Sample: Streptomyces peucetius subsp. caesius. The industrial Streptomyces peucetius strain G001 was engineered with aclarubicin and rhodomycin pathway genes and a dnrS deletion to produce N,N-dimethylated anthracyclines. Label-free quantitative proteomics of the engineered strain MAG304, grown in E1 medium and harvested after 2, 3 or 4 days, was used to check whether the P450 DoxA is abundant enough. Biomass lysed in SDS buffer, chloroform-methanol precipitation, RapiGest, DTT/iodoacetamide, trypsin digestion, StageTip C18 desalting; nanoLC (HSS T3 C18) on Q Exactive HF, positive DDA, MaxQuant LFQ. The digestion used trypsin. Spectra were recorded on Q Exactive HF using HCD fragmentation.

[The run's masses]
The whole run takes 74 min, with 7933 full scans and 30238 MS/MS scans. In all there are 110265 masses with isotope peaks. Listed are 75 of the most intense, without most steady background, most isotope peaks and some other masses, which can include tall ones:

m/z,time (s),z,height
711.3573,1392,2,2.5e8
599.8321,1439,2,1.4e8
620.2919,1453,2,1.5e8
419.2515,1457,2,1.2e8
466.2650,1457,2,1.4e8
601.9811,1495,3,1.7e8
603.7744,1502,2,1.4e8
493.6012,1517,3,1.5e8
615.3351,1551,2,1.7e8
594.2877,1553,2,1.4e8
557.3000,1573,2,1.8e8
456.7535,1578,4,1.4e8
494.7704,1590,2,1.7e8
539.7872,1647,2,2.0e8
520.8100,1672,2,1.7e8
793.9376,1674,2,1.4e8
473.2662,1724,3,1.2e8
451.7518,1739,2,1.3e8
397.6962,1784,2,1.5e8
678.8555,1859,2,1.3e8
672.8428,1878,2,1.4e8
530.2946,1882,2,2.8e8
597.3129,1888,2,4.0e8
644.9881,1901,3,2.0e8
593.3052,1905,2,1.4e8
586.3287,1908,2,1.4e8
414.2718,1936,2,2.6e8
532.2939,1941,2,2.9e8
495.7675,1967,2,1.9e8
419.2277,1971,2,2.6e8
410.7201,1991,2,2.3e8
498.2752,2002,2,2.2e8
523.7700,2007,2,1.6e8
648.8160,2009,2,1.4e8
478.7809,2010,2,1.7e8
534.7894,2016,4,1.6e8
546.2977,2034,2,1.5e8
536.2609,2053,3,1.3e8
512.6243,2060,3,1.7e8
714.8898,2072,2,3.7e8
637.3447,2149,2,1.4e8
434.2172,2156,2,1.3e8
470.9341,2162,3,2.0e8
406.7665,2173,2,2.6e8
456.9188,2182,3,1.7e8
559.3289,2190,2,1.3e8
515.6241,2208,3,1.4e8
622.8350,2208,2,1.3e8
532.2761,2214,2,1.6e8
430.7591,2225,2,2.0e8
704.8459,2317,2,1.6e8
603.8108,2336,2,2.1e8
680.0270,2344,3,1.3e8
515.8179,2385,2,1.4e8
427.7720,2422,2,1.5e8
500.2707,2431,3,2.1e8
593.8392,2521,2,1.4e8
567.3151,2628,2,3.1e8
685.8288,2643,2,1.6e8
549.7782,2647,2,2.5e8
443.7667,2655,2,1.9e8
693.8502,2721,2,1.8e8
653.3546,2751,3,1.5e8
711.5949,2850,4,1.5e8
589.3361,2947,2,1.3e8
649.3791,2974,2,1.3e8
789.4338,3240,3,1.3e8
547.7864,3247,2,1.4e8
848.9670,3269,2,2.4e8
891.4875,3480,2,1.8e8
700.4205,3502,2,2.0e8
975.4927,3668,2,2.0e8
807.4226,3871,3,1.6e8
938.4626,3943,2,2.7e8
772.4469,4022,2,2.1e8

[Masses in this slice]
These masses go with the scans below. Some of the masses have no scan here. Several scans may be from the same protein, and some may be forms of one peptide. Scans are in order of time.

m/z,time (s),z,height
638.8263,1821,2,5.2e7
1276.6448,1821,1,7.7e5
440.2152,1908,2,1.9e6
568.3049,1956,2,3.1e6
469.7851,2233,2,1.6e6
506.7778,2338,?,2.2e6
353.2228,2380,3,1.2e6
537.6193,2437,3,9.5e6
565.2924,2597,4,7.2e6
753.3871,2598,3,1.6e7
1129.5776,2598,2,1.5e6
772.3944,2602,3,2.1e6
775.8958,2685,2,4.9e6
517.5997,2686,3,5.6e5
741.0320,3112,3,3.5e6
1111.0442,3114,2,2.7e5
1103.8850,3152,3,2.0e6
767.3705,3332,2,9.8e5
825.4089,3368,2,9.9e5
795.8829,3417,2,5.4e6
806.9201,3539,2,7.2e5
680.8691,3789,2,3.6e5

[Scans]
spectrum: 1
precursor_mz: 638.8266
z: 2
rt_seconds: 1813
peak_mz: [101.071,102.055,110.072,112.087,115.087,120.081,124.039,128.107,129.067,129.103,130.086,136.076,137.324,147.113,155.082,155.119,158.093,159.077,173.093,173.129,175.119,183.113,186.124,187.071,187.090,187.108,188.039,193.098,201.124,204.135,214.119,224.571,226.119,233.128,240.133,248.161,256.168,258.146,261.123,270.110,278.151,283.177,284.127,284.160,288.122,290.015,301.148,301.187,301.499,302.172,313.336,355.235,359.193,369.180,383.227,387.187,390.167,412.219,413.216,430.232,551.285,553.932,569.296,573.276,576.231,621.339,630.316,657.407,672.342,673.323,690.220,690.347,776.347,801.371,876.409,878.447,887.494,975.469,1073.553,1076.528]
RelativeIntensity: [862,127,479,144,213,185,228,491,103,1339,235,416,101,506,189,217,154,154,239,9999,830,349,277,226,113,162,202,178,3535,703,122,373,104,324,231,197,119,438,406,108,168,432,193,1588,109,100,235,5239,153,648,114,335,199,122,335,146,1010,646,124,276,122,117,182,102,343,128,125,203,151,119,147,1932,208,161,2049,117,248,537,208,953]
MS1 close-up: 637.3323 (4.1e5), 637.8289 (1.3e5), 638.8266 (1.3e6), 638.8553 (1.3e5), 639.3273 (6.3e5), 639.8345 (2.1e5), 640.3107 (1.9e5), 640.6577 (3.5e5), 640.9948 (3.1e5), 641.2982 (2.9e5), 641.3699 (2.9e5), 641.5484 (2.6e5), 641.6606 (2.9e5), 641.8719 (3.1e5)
Candidates, best first: {"TVTVGEPYEPGK": 0.99}
Peaks accounted for:
173.129 a(2)
301.187 y(3)
201.124 b(2)
876.409 y(8)
690.347 y(6)
284.160 b(3)-18
129.103 y(1)-18
390.167 internal EPY
1076.528 y(10)
204.135 y(2)
302.172 b(3)
412.219 y(4)-18
147.113 y(1)
258.146 internal TVG
283.177 y(3)-18
136.076 immonium Y
261.123 internal PY
183.113 b(2)-18
383.227 b(4)-18
233.128 internal PY-28
186.124 y(2)-18
430.232 y(4)
130.086 y(1)-17
240.133 internal TVG-18
187.071 internal GE
284.127 internal GEP
155.082 internal PG
569.296 b(6)-18
187.108 y(2)-17
159.077 internal GE-28
672.342 y(6)-18
387.187 internal TVGE
102.055 immonium E
630.316 prec-17(2+)
673.323 y(6)-17

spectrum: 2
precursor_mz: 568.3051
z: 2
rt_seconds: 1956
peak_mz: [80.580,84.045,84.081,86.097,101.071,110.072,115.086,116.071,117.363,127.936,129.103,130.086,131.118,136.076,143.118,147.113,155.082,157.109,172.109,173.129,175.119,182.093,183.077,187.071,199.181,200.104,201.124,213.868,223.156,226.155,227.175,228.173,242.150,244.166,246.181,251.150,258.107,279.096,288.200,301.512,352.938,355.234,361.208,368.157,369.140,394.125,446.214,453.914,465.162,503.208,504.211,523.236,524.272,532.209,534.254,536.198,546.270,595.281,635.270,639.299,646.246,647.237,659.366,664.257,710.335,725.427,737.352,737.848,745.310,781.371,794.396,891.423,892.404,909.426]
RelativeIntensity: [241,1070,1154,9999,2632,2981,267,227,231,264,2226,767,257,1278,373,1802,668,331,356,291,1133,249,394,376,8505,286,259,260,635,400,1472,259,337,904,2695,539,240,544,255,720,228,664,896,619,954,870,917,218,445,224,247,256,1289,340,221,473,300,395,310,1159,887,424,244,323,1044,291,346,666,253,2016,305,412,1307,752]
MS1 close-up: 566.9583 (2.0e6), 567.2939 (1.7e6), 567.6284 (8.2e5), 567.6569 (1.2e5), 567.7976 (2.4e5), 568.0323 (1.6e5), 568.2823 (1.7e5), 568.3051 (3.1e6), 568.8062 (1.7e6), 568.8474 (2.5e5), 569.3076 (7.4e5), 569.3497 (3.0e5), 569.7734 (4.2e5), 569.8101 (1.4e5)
Candidates, best first: {"LIQAADYDVK": 0.99}
Protein: ATP-dependent Clp protease ATP-binding subunit ClpX (clpX, A0ABY6I5V9)
Peaks accounted for:
86.097 immonium L/I
199.181 a(2)
246.181 y(2)
101.071 immonium Q
129.103 y(1)-18
781.371 y(7)
147.113 y(1)
227.175 b(2)
892.404 y(8)-17
524.272 y(4)
136.076 immonium Y
639.299 y(5)
84.081 immonium K-17
84.045 immonium Q-17
710.335 y(6)
446.214 y(8)-18(2+)
361.208 y(3)
394.125 internal DYD
130.086 y(1)-17
909.426 y(8)
355.234 b(3)
279.096 internal DY
465.162 internal ADYD
891.423 y(8)-18
187.071 internal AD
172.109 internal QA-28
242.150 internal IQ
200.104 internal QA
258.107 internal AAD

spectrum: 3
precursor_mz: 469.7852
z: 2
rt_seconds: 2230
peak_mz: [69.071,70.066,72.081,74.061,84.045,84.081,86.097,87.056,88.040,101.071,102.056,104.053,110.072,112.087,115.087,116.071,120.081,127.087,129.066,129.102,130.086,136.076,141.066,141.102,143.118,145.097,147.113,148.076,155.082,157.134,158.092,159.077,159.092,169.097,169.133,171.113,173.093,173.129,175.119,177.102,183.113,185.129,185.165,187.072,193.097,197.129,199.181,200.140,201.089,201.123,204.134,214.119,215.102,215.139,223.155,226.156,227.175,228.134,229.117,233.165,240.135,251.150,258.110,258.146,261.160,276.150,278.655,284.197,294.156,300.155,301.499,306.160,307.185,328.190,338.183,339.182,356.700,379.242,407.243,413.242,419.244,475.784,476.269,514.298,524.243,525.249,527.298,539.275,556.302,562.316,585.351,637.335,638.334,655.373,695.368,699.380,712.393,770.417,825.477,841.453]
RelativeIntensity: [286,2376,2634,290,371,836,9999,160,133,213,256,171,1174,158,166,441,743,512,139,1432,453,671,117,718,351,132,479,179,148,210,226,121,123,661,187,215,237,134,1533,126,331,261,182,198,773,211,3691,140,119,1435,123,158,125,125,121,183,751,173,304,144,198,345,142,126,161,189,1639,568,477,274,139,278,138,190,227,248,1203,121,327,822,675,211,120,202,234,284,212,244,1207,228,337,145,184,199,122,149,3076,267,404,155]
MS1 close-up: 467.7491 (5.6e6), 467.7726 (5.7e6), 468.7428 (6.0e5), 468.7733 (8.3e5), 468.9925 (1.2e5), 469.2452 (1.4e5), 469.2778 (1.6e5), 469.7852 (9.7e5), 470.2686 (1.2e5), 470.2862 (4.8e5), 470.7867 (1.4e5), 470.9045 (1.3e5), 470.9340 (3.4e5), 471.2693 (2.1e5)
Candidates, best first: {"IIGVHLMR": 0.99}
Peaks accounted for:
86.097 immonium L/I
199.181 a(2)
712.393 y(6)
72.081 immonium V
278.655 y(4)(2+)
175.119 y(1)
556.302 y(4)
356.700 y(6)(2+)
110.072 immonium H
413.242 y(7)(2+)
227.175 b(2)
419.244 y(3)
284.197 b(3)
294.156 internal GVH
825.477 y(7)
143.118 internal IG-28
251.150 internal HL
407.243 internal IGVH
306.160 y(2)
539.275 y(4)-17
158.092 y(1)-17
171.113 internal IG
655.373 y(5)
328.190 y(5)(2+)
104.053 immonium M
112.087 immonium R-17
695.368 y(6)-17
223.155 internal HL-28

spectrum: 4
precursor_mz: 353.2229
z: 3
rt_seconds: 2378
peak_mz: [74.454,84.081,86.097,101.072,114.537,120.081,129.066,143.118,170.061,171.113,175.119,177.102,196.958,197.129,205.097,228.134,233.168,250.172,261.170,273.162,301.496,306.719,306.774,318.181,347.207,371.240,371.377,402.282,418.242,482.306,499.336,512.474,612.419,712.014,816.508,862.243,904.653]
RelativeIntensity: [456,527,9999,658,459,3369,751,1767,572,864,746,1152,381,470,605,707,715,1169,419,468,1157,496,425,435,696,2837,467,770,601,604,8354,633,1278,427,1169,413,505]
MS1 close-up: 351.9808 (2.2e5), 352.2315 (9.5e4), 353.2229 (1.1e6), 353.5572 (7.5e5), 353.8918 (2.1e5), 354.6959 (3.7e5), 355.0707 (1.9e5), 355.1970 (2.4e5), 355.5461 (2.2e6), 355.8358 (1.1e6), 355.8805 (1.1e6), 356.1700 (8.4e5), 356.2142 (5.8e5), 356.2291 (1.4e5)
Candidates, best first: {"AGLGFIPVRK": 0.70, "AGIGFIPVRK": 0.30}
Leucine and isoleucine cannot be told apart here.
Protein: Adenine phosphoribosyltransferase (apt, A0ABY6I2H2)
Peaks accounted for, taking the likeliest candidate:
86.097 immonium L/I
499.336 y(4)
120.081 immonium F
143.118 internal GL-28
612.419 y(5)
816.508 y(7)
250.172 y(4)(2+)
177.102 internal GF-28
171.113 internal GL
402.282 y(3)
129.066 b(2)
228.134 internal GLG
101.072 a(2)
205.097 internal GF
482.306 y(4)-17
84.081 immonium K-17
197.129 internal PV
318.181 internal LGF

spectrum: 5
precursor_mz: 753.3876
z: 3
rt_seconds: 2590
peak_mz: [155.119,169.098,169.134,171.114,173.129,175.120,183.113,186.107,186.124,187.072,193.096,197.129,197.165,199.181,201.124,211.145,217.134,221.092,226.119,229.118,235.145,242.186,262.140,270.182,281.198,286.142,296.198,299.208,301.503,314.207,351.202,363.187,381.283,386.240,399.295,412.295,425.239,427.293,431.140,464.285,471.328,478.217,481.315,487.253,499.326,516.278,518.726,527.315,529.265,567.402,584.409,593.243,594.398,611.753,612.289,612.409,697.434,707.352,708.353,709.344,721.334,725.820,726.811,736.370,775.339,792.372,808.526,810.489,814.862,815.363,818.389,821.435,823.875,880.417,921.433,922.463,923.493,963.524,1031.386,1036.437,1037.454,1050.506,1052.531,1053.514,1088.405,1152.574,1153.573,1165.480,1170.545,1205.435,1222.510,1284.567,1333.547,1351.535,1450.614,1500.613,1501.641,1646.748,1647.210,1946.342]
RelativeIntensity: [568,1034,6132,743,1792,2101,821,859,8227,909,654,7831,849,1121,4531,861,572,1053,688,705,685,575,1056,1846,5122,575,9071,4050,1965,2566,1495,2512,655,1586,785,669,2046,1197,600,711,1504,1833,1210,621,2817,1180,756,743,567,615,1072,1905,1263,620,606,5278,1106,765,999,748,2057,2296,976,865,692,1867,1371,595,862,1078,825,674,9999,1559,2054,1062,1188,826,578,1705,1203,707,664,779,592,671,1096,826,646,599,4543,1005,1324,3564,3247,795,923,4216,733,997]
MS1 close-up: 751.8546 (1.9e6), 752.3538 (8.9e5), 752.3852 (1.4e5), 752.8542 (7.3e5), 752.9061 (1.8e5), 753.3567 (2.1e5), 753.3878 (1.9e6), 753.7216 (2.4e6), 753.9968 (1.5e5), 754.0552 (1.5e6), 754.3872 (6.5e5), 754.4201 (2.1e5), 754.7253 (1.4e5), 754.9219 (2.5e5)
Candidates, best first: {"GKLSLIPVVEGEDEAKDDTDK": 0.99}
Peaks accounted for:
823.875 y(15)(2+)
296.198 internal PVV
186.124 b(2)
197.129 internal PV
169.134 internal PV-28
612.409 b(6)
281.198 b(3)-18
1222.510 y(11)
201.124 internal LS
1646.748 y(15)
299.208 b(3)
1351.535 y(12)
1450.614 y(13)
499.326 b(5)
314.207 internal LSL
363.187 y(3)
725.820 y(13)(2+)
721.334 y(6)
921.433 y(8)
425.239 internal PVVE
593.243 y(5)
792.372 y(7)
478.217 y(4)
173.129 internal LS-28
1036.437 y(9)
386.240 b(4)
880.417 y(16)(2+)
471.328 a(5)
808.526 b(8)
1333.547 y(12)-18
594.398 b(6)-18
481.315 b(5)-18
427.293 internal LSLI
815.363 y(15)-17(2+)
262.140 y(2)
169.098 b(2)-17
187.072 internal EG
814.862 y(15)-18(2+)
211.145 internal IP
1165.480 y(10)
183.113 internal LS-18
518.726 y(9)(2+)
229.118 internal VE
775.339 y(14)(2+)
611.753 y(11)(2+)
431.140 internal EGED
242.186 internal KL
286.142 internal VEG

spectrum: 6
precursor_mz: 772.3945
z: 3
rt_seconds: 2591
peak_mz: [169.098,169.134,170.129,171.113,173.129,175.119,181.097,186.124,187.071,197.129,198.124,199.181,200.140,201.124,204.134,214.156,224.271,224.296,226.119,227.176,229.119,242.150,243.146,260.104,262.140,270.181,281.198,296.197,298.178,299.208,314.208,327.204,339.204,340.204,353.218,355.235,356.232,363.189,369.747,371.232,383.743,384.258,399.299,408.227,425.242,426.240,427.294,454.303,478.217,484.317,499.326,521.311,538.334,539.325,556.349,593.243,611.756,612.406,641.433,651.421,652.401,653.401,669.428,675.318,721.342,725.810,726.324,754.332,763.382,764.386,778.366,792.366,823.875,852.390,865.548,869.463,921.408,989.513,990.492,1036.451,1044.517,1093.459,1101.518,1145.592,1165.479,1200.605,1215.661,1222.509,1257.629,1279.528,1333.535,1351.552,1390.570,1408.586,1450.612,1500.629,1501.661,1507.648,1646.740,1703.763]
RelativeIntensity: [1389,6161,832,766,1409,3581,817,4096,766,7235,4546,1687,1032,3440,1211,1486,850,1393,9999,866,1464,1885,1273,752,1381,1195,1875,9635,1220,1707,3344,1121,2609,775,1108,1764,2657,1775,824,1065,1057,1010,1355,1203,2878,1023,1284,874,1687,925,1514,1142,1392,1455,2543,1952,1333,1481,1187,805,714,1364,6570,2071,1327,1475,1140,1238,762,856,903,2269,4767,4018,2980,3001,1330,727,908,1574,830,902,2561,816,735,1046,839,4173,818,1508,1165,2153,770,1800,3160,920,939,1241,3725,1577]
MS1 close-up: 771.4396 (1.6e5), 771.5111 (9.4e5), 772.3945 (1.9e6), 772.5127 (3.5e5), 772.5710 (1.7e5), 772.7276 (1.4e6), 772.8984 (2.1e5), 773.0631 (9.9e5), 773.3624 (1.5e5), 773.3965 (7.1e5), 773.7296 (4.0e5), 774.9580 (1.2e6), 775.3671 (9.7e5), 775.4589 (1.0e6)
Relative to scan 5, this peptide measures about 57.02 Da heavier. The peaks in common include that scan's y(10), y(11), y(11)(2+), y(12), y(13), y(13)(2+), y(15) and y(15)(2+). Moved by the same mass: scan 5's b(2) to 243.146, b(3) to 356.232, b(5) to 556.349, b(6) to 669.428, b(8) to 865.548.
Candidates, best first: {"(+57.02)-GKLSLIPVVEGEDEAKDDTDK": 0.60}
Peaks accounted for:
226.119 b(2)-17
296.197 internal PVV
669.428 b(6)
823.875 y(15)(2+)
1222.509 y(11)
1646.740 y(15)
314.208 internal LSL
1450.612 y(13)
865.548 b(8)
425.242 b(4)-18
356.232 b(3)
339.204 b(3)-17
556.349 b(5)
792.366 y(7)
1351.552 y(12)
593.243 y(5)
363.189 y(3)
478.217 y(4)
1036.451 y(9)
725.810 y(13)(2+)
539.325 b(5)-17
538.334 b(5)-18
262.140 y(2)
611.756 y(11)(2+)
921.408 y(8)
721.342 y(6)
427.294 internal LSLI
243.146 b(2)
641.433 a(6)
1333.535 y(12)-18
383.743 b(7)(2+)
426.240 b(4)-17
651.421 b(6)-18
1165.479 y(10)
652.401 b(6)-17

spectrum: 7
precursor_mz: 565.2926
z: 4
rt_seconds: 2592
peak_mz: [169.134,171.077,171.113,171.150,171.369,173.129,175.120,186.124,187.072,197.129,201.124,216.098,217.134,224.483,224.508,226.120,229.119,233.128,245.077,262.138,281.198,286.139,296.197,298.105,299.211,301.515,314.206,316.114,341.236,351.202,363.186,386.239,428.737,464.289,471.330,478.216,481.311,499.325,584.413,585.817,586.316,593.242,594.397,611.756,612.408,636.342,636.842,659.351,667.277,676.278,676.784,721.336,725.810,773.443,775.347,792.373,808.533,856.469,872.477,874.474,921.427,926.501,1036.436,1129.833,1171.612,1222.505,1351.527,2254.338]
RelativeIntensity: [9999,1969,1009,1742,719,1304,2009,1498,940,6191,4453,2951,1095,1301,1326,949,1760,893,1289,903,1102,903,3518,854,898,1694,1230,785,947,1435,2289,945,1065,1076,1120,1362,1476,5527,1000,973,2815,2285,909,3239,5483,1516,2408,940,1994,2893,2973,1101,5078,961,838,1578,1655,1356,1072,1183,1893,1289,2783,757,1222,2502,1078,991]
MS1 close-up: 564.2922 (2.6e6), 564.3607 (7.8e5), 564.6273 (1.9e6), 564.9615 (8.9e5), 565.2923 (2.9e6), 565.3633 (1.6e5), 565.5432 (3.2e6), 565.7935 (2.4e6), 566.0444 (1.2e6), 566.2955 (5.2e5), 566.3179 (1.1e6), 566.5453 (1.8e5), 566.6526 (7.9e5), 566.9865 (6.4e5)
Same neutral mass as scan 5, in a different charge state and at about the same time. Shared peaks include that scan's y(6), y(7), y(8), y(9), y(11), y(11)(2+), y(13)(2+) and y(14)(2+).
Candidates, best first: {"GKLSLIPVVEGEDEAKDDTDK": 0.99}
Peaks accounted for:
499.325 b(5)
612.408 b(6)
725.810 y(13)(2+)
296.197 internal PVV
611.756 y(11)(2+)
676.784 y(12)(2+) M+1
676.278 y(12)(2+)
1036.436 y(9)
1222.505 y(11)
363.186 y(3)
593.242 y(5)
667.277 y(12)-18(2+)
921.427 y(8)
808.533 b(8)
792.373 y(7)
186.124 b(2)
481.311 b(5)-18
478.216 y(4)
314.206 internal LSL
471.330 a(5)
281.198 b(3)-18
721.336 y(6)
584.413 a(6)
386.239 b(4)
594.397 b(6)-18
262.138 y(2)
286.139 internal VEG
299.211 b(3)
298.105 internal EGE-18
775.347 y(14)(2+)
316.114 internal EGE

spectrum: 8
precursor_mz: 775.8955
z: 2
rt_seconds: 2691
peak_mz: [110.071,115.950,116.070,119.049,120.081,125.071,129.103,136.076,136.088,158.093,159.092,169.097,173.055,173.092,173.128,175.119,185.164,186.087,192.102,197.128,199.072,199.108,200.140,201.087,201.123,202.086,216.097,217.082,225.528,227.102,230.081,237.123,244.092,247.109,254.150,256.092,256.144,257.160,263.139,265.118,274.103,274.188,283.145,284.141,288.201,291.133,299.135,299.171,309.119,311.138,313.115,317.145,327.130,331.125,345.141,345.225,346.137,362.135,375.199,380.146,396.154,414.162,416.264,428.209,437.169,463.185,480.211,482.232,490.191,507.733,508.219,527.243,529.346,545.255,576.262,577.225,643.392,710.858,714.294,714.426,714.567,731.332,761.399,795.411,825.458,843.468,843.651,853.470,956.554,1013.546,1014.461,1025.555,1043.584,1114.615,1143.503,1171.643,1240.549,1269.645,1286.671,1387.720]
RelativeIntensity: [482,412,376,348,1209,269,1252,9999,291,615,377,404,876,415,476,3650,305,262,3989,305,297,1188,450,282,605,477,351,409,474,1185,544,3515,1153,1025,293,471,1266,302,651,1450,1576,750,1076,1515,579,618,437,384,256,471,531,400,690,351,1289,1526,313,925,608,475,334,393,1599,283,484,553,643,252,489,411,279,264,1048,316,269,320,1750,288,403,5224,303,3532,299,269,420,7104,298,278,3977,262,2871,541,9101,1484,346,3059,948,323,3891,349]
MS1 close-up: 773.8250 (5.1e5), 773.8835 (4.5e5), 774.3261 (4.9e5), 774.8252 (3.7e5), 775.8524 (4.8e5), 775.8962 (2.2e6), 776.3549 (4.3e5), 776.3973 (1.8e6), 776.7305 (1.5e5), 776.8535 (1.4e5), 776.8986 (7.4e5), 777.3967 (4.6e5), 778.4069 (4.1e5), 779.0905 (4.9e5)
Candidates, best first: {"YTDGASLEANLAAVR": 0.99}
Peaks accounted for:
136.076 immonium Y
1043.584 y(10)
843.468 y(8)
714.426 y(7)
956.554 y(9)
1286.671 y(13)
175.119 y(1)
237.123 a(2)
1171.643 y(12)
643.392 y(6)
416.264 y(4)
274.103 internal TDG
345.225 y(3)
1114.615 y(11)
265.118 b(2)
345.141 internal TDGA
244.092 internal DGA
529.346 y(5)
247.109 b(2)-18
362.135 b(3)-18
173.055 internal DG
274.188 y(2)
158.093 y(1)-17
201.123 internal SL
490.191 b(5)-18
437.169 b(4)
173.128 internal SL-28
380.146 b(3)
256.092 internal TDG-18
825.458 y(8)-18
173.092 internal EA-28
217.082 internal TD
299.171 internal ANL
216.097 internal GAS
331.125 internal DGAS
1387.720 y(14)
1269.645 y(13)-17
577.225 b(6)-18
257.160 y(2)-17
199.072 internal TD-18
201.087 internal EA
186.087 internal AN

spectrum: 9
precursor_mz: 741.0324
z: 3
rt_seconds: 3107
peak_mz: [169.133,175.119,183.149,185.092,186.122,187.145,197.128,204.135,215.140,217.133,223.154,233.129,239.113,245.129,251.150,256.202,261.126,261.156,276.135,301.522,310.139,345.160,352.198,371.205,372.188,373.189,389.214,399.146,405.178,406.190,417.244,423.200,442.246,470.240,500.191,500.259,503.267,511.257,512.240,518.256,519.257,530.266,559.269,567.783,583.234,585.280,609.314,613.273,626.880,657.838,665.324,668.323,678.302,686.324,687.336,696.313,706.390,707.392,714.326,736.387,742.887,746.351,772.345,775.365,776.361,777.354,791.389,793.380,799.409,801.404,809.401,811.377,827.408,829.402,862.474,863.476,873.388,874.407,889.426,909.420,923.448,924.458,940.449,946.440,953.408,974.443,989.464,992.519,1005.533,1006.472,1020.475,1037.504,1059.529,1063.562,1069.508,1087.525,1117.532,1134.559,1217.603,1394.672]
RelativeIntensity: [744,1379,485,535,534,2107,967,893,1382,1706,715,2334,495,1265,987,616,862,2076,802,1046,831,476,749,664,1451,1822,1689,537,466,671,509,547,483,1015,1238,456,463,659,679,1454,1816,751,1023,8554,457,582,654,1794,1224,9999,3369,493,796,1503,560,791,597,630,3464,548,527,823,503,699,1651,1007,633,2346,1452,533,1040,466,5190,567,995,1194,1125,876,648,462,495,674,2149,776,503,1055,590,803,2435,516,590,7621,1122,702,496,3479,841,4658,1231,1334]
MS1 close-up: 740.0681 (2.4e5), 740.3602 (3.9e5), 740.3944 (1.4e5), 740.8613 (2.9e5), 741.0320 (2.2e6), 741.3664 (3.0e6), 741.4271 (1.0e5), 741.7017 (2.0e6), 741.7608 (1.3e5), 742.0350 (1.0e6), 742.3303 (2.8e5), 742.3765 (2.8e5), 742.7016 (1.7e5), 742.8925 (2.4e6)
Candidates, best first: {"LTTC(+57.02)THLPYPPFQFEQGGK": 0.98}
Peaks accounted for:
567.783 y(10)(2+)
1037.504 y(9)
827.408 b(7)
1134.559 y(10)
1087.525 b(9)
714.326 b(6)
665.324 y(6)
793.380 y(7)
233.129 internal PY-28
940.449 y(8)
187.145 a(2)
261.156 y(3)
373.189 internal PFQ
519.257 y(9)(2+)
217.133 internal PF-28
389.214 y(4)
776.361 y(7)-17
518.256 y(5)
799.409 a(7)
372.188 y(4)-17
215.140 b(2)
1394.672 y(12)
245.129 internal PF
500.191 internal TC(+57.02)TH
1059.529 a(9)
809.401 b(7)-18
559.269 y(10)-17(2+)
470.240 internal PPFQ
777.354 internal PFQFEQ
251.150 internal HL
197.128 b(2)-18
204.135 y(2)
261.126 internal PY
1117.532 y(10)-17
746.351 internal PPFQFE
276.135 internal FQ
696.313 b(6)-18
352.198 internal THL
223.154 internal HL-28
775.365 y(7)-18
924.458 b(8)
371.205 y(4)-18
1020.475 y(9)-17
423.200 internal FQF
399.146 internal C(+57.02)TH
186.122 y(2)-18
1069.508 b(9)-18
239.113 internal TH
405.178 internal QFE

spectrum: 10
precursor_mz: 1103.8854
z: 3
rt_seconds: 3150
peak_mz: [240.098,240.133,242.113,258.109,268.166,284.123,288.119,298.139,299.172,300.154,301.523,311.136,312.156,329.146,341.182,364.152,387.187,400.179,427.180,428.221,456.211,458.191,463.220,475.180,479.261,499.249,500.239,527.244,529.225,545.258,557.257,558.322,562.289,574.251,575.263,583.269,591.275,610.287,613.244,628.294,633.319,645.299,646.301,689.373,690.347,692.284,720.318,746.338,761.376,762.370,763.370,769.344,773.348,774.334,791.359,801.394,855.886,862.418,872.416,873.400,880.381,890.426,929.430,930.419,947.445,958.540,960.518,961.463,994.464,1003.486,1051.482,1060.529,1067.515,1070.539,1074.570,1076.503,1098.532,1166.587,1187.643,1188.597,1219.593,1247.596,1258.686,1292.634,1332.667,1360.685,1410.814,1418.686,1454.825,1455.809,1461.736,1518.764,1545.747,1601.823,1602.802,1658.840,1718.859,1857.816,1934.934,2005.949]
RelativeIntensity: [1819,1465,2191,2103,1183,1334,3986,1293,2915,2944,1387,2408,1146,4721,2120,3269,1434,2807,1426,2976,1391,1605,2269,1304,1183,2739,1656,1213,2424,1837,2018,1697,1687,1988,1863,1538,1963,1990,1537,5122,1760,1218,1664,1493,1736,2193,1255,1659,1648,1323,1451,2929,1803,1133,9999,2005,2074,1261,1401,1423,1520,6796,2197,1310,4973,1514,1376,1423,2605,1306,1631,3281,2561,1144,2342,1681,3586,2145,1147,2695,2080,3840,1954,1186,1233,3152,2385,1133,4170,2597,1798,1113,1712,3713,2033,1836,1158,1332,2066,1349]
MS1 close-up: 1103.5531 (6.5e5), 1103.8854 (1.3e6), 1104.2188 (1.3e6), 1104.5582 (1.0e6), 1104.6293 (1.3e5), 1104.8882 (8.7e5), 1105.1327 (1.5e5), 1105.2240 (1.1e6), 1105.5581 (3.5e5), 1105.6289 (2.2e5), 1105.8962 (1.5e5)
Candidates, best first: {"VAEQAEYVGLQPVDDEGRPQGPVLTGTVTDAP via the M+1 peak": 0.90}
Peaks accounted for:
791.359 b(7)
890.426 b(8)
628.294 b(6)
947.445 b(9)
329.146 internal AEQ
288.119 internal TDA
1060.529 b(10)
364.152 internal AEY
428.221 b(4)
300.154 b(3)
299.172 internal GLQ
499.249 b(5)
1188.597 b(11)
311.136 internal AEQ-18
463.220 internal AEYV
929.430 b(9)-18
610.287 b(6)-18
773.348 b(7)-18
761.376 y(8)
458.191 internal EQAE
613.244 internal PVDDEG
387.187 internal VTDA
427.180 internal PVDD
873.400 b(8)-17
872.416 b(8)-18
2005.949 y(20)-18
284.123 y(3)-18
930.419 b(9)-17
1003.486 y(20)-18(2+)
1332.667 y(26)-17(2+)
479.261 internal PQGPV
312.156 internal PVD
774.334 b(7)-17

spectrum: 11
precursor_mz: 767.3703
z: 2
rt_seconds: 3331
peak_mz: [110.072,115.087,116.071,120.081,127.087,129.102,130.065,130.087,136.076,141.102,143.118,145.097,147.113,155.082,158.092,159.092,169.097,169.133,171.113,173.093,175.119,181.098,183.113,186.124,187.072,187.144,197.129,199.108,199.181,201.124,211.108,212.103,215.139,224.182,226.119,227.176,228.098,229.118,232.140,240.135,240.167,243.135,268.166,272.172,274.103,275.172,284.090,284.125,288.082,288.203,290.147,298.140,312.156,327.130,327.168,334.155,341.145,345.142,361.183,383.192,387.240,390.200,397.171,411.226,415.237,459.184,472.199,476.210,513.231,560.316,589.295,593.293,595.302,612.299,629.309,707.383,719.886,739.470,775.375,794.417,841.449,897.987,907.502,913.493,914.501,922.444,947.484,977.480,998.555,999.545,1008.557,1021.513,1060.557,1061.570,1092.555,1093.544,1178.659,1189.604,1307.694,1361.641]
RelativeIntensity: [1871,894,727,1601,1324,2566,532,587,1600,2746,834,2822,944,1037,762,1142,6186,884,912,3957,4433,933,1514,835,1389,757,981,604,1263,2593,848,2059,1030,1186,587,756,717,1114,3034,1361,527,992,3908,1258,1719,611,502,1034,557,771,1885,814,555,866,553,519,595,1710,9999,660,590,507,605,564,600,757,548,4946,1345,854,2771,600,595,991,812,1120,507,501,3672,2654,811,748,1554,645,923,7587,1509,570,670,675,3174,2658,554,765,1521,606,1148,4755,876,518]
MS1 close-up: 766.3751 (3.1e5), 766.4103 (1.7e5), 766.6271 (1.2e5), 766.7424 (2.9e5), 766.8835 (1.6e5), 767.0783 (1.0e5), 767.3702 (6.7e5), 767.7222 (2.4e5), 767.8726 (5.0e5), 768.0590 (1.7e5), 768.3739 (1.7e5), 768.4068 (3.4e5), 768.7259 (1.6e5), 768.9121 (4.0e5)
Candidates, best first: {"ATGDPAVFWLDEGR": 0.99}
Peaks accounted for:
361.183 y(3)
922.444 y(7)
169.097 internal PA
476.210 y(4)
1189.604 y(10)
175.119 y(1)
173.093 b(2)
268.166 internal PAV
775.375 y(6)
232.140 y(2)
145.097 a(2)
589.295 y(5)
141.102 internal PA-28
1021.513 y(8)
201.124 internal LD-28
212.103 b(3)-18
274.103 internal TGD
345.142 b(4)
120.081 immonium F
1092.555 y(9)
187.072 internal EG
513.231 b(6)
159.092 immonium W
229.118 internal LD
155.082 b(2)-18
284.125 internal DPA
612.299 b(7)
171.113 internal AV
327.130 b(4)-18
143.118 internal AV-28
158.092 y(1)-17
459.184 y(4)-17
383.192 internal DPAV
415.237 internal PAVF
341.145 internal GDPA
595.302 y(10)(2+)
334.155 internal FW
1361.641 y(12)

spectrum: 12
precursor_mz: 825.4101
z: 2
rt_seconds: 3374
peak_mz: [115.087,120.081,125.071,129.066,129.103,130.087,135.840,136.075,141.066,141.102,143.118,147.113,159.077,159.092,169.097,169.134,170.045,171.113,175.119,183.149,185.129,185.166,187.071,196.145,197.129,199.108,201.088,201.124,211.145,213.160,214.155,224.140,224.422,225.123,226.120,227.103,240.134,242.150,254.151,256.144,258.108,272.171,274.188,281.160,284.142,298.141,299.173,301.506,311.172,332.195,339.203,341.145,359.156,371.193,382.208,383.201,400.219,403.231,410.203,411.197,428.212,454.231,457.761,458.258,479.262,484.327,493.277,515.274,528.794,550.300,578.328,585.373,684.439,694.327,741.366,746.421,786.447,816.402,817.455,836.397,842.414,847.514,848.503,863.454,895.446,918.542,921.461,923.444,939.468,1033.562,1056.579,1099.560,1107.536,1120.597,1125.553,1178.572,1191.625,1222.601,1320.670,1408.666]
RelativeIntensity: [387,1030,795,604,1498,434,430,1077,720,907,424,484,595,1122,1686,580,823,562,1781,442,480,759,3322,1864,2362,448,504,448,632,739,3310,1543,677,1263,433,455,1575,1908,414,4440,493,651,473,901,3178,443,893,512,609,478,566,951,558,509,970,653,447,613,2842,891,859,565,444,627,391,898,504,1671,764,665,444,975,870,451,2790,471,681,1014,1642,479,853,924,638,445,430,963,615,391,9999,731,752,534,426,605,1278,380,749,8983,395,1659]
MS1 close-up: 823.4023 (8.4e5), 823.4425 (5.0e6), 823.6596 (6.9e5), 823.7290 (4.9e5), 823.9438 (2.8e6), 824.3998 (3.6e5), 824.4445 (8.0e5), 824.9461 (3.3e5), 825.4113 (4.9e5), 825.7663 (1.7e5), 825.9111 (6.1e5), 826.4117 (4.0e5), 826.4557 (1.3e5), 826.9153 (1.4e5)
Candidates, best first: {"QLGEPWPTPEGWRP": 0.99}
Protein: Aklanonic acid methyl ester cyclase DnrD (dnrD, Q54808)
Peaks accounted for:
939.468 y(8)
1222.601 y(10)
256.144 internal PW-28
187.071 internal GE
214.155 a(2)
284.142 internal PW
410.203 b(4)-18
741.366 y(6)
242.150 b(2)
515.274 y(4)
1408.666 y(12)
224.140 b(2)-18
1125.553 y(9)
225.123 b(2)-17
159.092 immonium W
816.402 prec-18(2+)
281.160 b(3)-18
299.173 b(3)
428.212 b(4)
842.414 y(7)
272.171 y(2)
458.258 y(3)
921.461 y(8)-18
159.077 internal GE-28
171.113 internal LG
227.103 internal EP
694.327 b(6)-17
199.108 internal PT
400.219 a(4)
1107.536 y(9)-18
143.118 internal LG-28

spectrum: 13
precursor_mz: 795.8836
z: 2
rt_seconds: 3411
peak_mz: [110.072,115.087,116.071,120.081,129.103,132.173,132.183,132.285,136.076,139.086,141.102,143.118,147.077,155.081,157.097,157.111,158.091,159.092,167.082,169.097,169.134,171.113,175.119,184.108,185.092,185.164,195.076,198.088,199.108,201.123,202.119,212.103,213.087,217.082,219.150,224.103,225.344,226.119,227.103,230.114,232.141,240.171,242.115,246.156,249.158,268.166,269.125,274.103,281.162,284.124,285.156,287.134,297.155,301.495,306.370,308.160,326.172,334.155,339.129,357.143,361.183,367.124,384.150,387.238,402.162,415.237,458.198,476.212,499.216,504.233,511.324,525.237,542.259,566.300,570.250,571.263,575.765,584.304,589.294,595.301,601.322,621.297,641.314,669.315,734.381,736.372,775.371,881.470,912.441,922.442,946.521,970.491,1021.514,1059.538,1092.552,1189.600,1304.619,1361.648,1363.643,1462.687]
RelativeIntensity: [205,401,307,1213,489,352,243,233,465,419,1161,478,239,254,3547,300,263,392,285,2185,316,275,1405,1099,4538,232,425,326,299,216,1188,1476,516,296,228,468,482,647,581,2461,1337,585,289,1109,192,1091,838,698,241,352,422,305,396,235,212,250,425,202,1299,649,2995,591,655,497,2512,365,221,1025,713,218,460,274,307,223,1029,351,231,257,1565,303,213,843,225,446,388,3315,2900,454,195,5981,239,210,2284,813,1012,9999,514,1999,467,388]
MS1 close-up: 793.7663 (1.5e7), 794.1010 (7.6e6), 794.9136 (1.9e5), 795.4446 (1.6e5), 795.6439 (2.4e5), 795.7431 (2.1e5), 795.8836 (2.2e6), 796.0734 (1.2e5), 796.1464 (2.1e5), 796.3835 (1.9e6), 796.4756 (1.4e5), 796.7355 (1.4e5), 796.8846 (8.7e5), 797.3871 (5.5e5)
Against scan 11, this peptide measures about 57.03 Da heavier. Shared peaks include scan 11's y(5), y(6), y(7), y(8), y(9), y(10), y(10)(2+) and y(12). Shifted by that mass: that scan's b(2) to 230.114, b(4) to 402.162, b(6) to 570.250, b(7) to 669.315.
Candidates, best first: {"(+57.02)-ATGDPAVFWLDEGR": 0.85}
Peaks accounted for:
1189.600 y(10)
922.442 y(7)
185.092 internal DP-28
361.183 y(3)
775.371 y(6)
402.162 b(4)
230.114 b(2)
1021.514 y(8)
169.097 internal PA
1361.648 y(12)
589.294 y(5)
212.103 b(2)-18
175.119 y(1)
232.141 y(2)
120.081 immonium F
202.119 a(2)
141.102 internal PA-28
268.166 internal PAV
570.250 b(6)
476.212 y(4)
1092.552 y(9)
269.125 b(3)-18
499.216 b(5)
274.103 internal TGD
384.150 b(4)-18
213.087 internal DP
1304.619 y(11)
143.118 internal AV-28
669.315 b(7)
159.092 immonium W
1462.687 y(13)
415.237 internal PAVF
284.124 internal DPA
542.259 a(6)
287.134 b(3)
595.301 y(10)(2+)
171.113 internal AV
158.091 y(1)-17
458.198 y(4)-18
334.155 internal FW

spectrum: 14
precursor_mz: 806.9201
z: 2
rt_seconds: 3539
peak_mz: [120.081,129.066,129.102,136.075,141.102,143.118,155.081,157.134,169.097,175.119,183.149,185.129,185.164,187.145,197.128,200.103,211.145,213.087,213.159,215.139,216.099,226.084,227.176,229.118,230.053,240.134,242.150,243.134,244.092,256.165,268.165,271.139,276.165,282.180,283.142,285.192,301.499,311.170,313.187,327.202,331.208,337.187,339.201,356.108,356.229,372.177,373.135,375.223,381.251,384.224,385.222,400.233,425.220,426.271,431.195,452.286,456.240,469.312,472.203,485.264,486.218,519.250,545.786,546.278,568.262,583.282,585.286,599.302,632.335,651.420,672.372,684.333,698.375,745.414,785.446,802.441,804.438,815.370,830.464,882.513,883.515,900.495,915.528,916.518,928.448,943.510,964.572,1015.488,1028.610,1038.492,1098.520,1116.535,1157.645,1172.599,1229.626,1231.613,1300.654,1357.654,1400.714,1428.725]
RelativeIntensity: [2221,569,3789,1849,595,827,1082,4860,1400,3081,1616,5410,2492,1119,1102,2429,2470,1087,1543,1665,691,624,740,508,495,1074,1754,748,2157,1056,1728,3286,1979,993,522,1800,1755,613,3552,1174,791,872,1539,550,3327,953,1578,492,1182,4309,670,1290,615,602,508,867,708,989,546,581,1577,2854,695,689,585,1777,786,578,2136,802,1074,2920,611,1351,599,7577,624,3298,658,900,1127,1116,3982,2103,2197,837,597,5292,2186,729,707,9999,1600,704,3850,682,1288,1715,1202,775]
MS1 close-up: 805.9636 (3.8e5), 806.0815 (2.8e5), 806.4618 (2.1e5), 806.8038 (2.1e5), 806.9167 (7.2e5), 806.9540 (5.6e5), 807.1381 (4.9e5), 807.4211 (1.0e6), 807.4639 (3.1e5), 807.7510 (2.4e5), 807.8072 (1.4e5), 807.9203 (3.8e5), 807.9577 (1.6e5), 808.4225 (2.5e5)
Candidates, best first: {"ALAGAITSLMTGTSYR": 0.99}
Peaks accounted for:
1116.535 y(10)
185.129 b(2)
1015.488 y(9)
157.134 a(2)
384.224 b(5)
1229.626 y(11)
313.187 b(4)
356.229 a(5)
815.370 y(7)
175.119 y(1)
684.333 y(6)
200.103 internal AGA
928.448 y(8)
136.075 immonium Y
285.192 a(4)
583.282 y(5)
242.150 internal LAG
1300.654 y(12)
256.165 b(3)
1428.725 y(14)
1098.520 y(10)-18
425.220 y(3)

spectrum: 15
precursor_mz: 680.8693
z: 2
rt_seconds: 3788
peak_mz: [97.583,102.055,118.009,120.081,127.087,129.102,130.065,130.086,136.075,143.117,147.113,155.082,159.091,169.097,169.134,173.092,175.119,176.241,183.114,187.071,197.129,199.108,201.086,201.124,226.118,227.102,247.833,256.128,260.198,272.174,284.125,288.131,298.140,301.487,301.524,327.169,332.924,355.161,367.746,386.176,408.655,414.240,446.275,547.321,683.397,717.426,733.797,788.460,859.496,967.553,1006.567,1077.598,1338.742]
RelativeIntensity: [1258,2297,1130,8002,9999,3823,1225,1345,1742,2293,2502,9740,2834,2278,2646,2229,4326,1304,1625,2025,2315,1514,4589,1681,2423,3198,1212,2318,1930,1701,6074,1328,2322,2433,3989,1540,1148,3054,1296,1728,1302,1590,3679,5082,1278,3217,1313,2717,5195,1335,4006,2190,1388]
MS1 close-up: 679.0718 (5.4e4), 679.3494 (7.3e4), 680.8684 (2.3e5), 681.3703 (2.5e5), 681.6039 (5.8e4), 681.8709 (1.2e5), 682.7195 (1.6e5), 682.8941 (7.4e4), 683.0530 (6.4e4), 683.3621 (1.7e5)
Candidates, best first: {"GPEAFAAAVTWLK": 0.99}
Protein: Aklanonic acid methyl ester cyclase DnrD (dnrD, Q54808)
Peaks accounted for:
127.087 a(2)
155.082 b(2)
120.081 immonium F
284.125 b(3)
859.496 y(8)
547.321 y(4)
201.086 internal EA
1006.567 y(9)
129.102 y(1)-18
446.275 y(3)
717.426 y(6)
227.102 internal PE
355.161 b(4)
159.091 immonium W
788.460 y(7)
147.113 y(1)
298.140 internal PEA
256.128 a(3)
102.055 immonium E
173.092 internal EA-28
1077.598 y(10)
260.198 y(2)
201.124 internal VT
183.114 internal VT-18
199.108 internal PE-28
130.086 y(1)-17
288.131 internal TW

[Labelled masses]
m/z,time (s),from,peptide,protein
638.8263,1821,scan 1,TVTVGEPYEPGK,-
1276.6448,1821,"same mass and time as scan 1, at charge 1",TVTVGEPYEPGK,-
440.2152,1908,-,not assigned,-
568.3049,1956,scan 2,LIQAADYDVK,clpX
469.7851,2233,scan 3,IIGVHLMR,-
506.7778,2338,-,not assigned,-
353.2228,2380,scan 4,AGLGFIPVRK (I or L uncertain),apt
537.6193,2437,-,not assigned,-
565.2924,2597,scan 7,GKLSLIPVVEGEDEAKDDTDK,-
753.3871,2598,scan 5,GKLSLIPVVEGEDEAKDDTDK,-
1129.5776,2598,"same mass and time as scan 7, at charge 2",GKLSLIPVVEGEDEAKDDTDK,-
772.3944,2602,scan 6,(+57.02)-GKLSLIPVVEGEDEAKDDTDK (uncertain),-
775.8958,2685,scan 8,YTDGASLEANLAAVR,-
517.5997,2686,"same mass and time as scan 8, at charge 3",YTDGASLEANLAAVR,-
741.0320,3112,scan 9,LTTC(+57.02)THLPYPPFQFEQGGK,-
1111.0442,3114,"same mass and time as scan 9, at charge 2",LTTC(+57.02)THLPYPPFQFEQGGK,-
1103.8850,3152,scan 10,VAEQAEYVGLQPVDDEGRPQGPVLTGTVTDAP via the M+1 peak,-
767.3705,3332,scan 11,ATGDPAVFWLDEGR,-
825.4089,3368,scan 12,QLGEPWPTPEGWRP,dnrD
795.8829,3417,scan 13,(+57.02)-ATGDPAVFWLDEGR,-
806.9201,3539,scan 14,ALAGAITSLMTGTSYR,-
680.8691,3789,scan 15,GPEAFAAAVTWLK,dnrD

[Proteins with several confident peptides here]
- Scans 12 and 15: 2 peptides of Aklanonic acid methyl ester cyclase DnrD (dnrD, Q54808). These scans cover residues 45-57 and 132-145 of its 145 residues.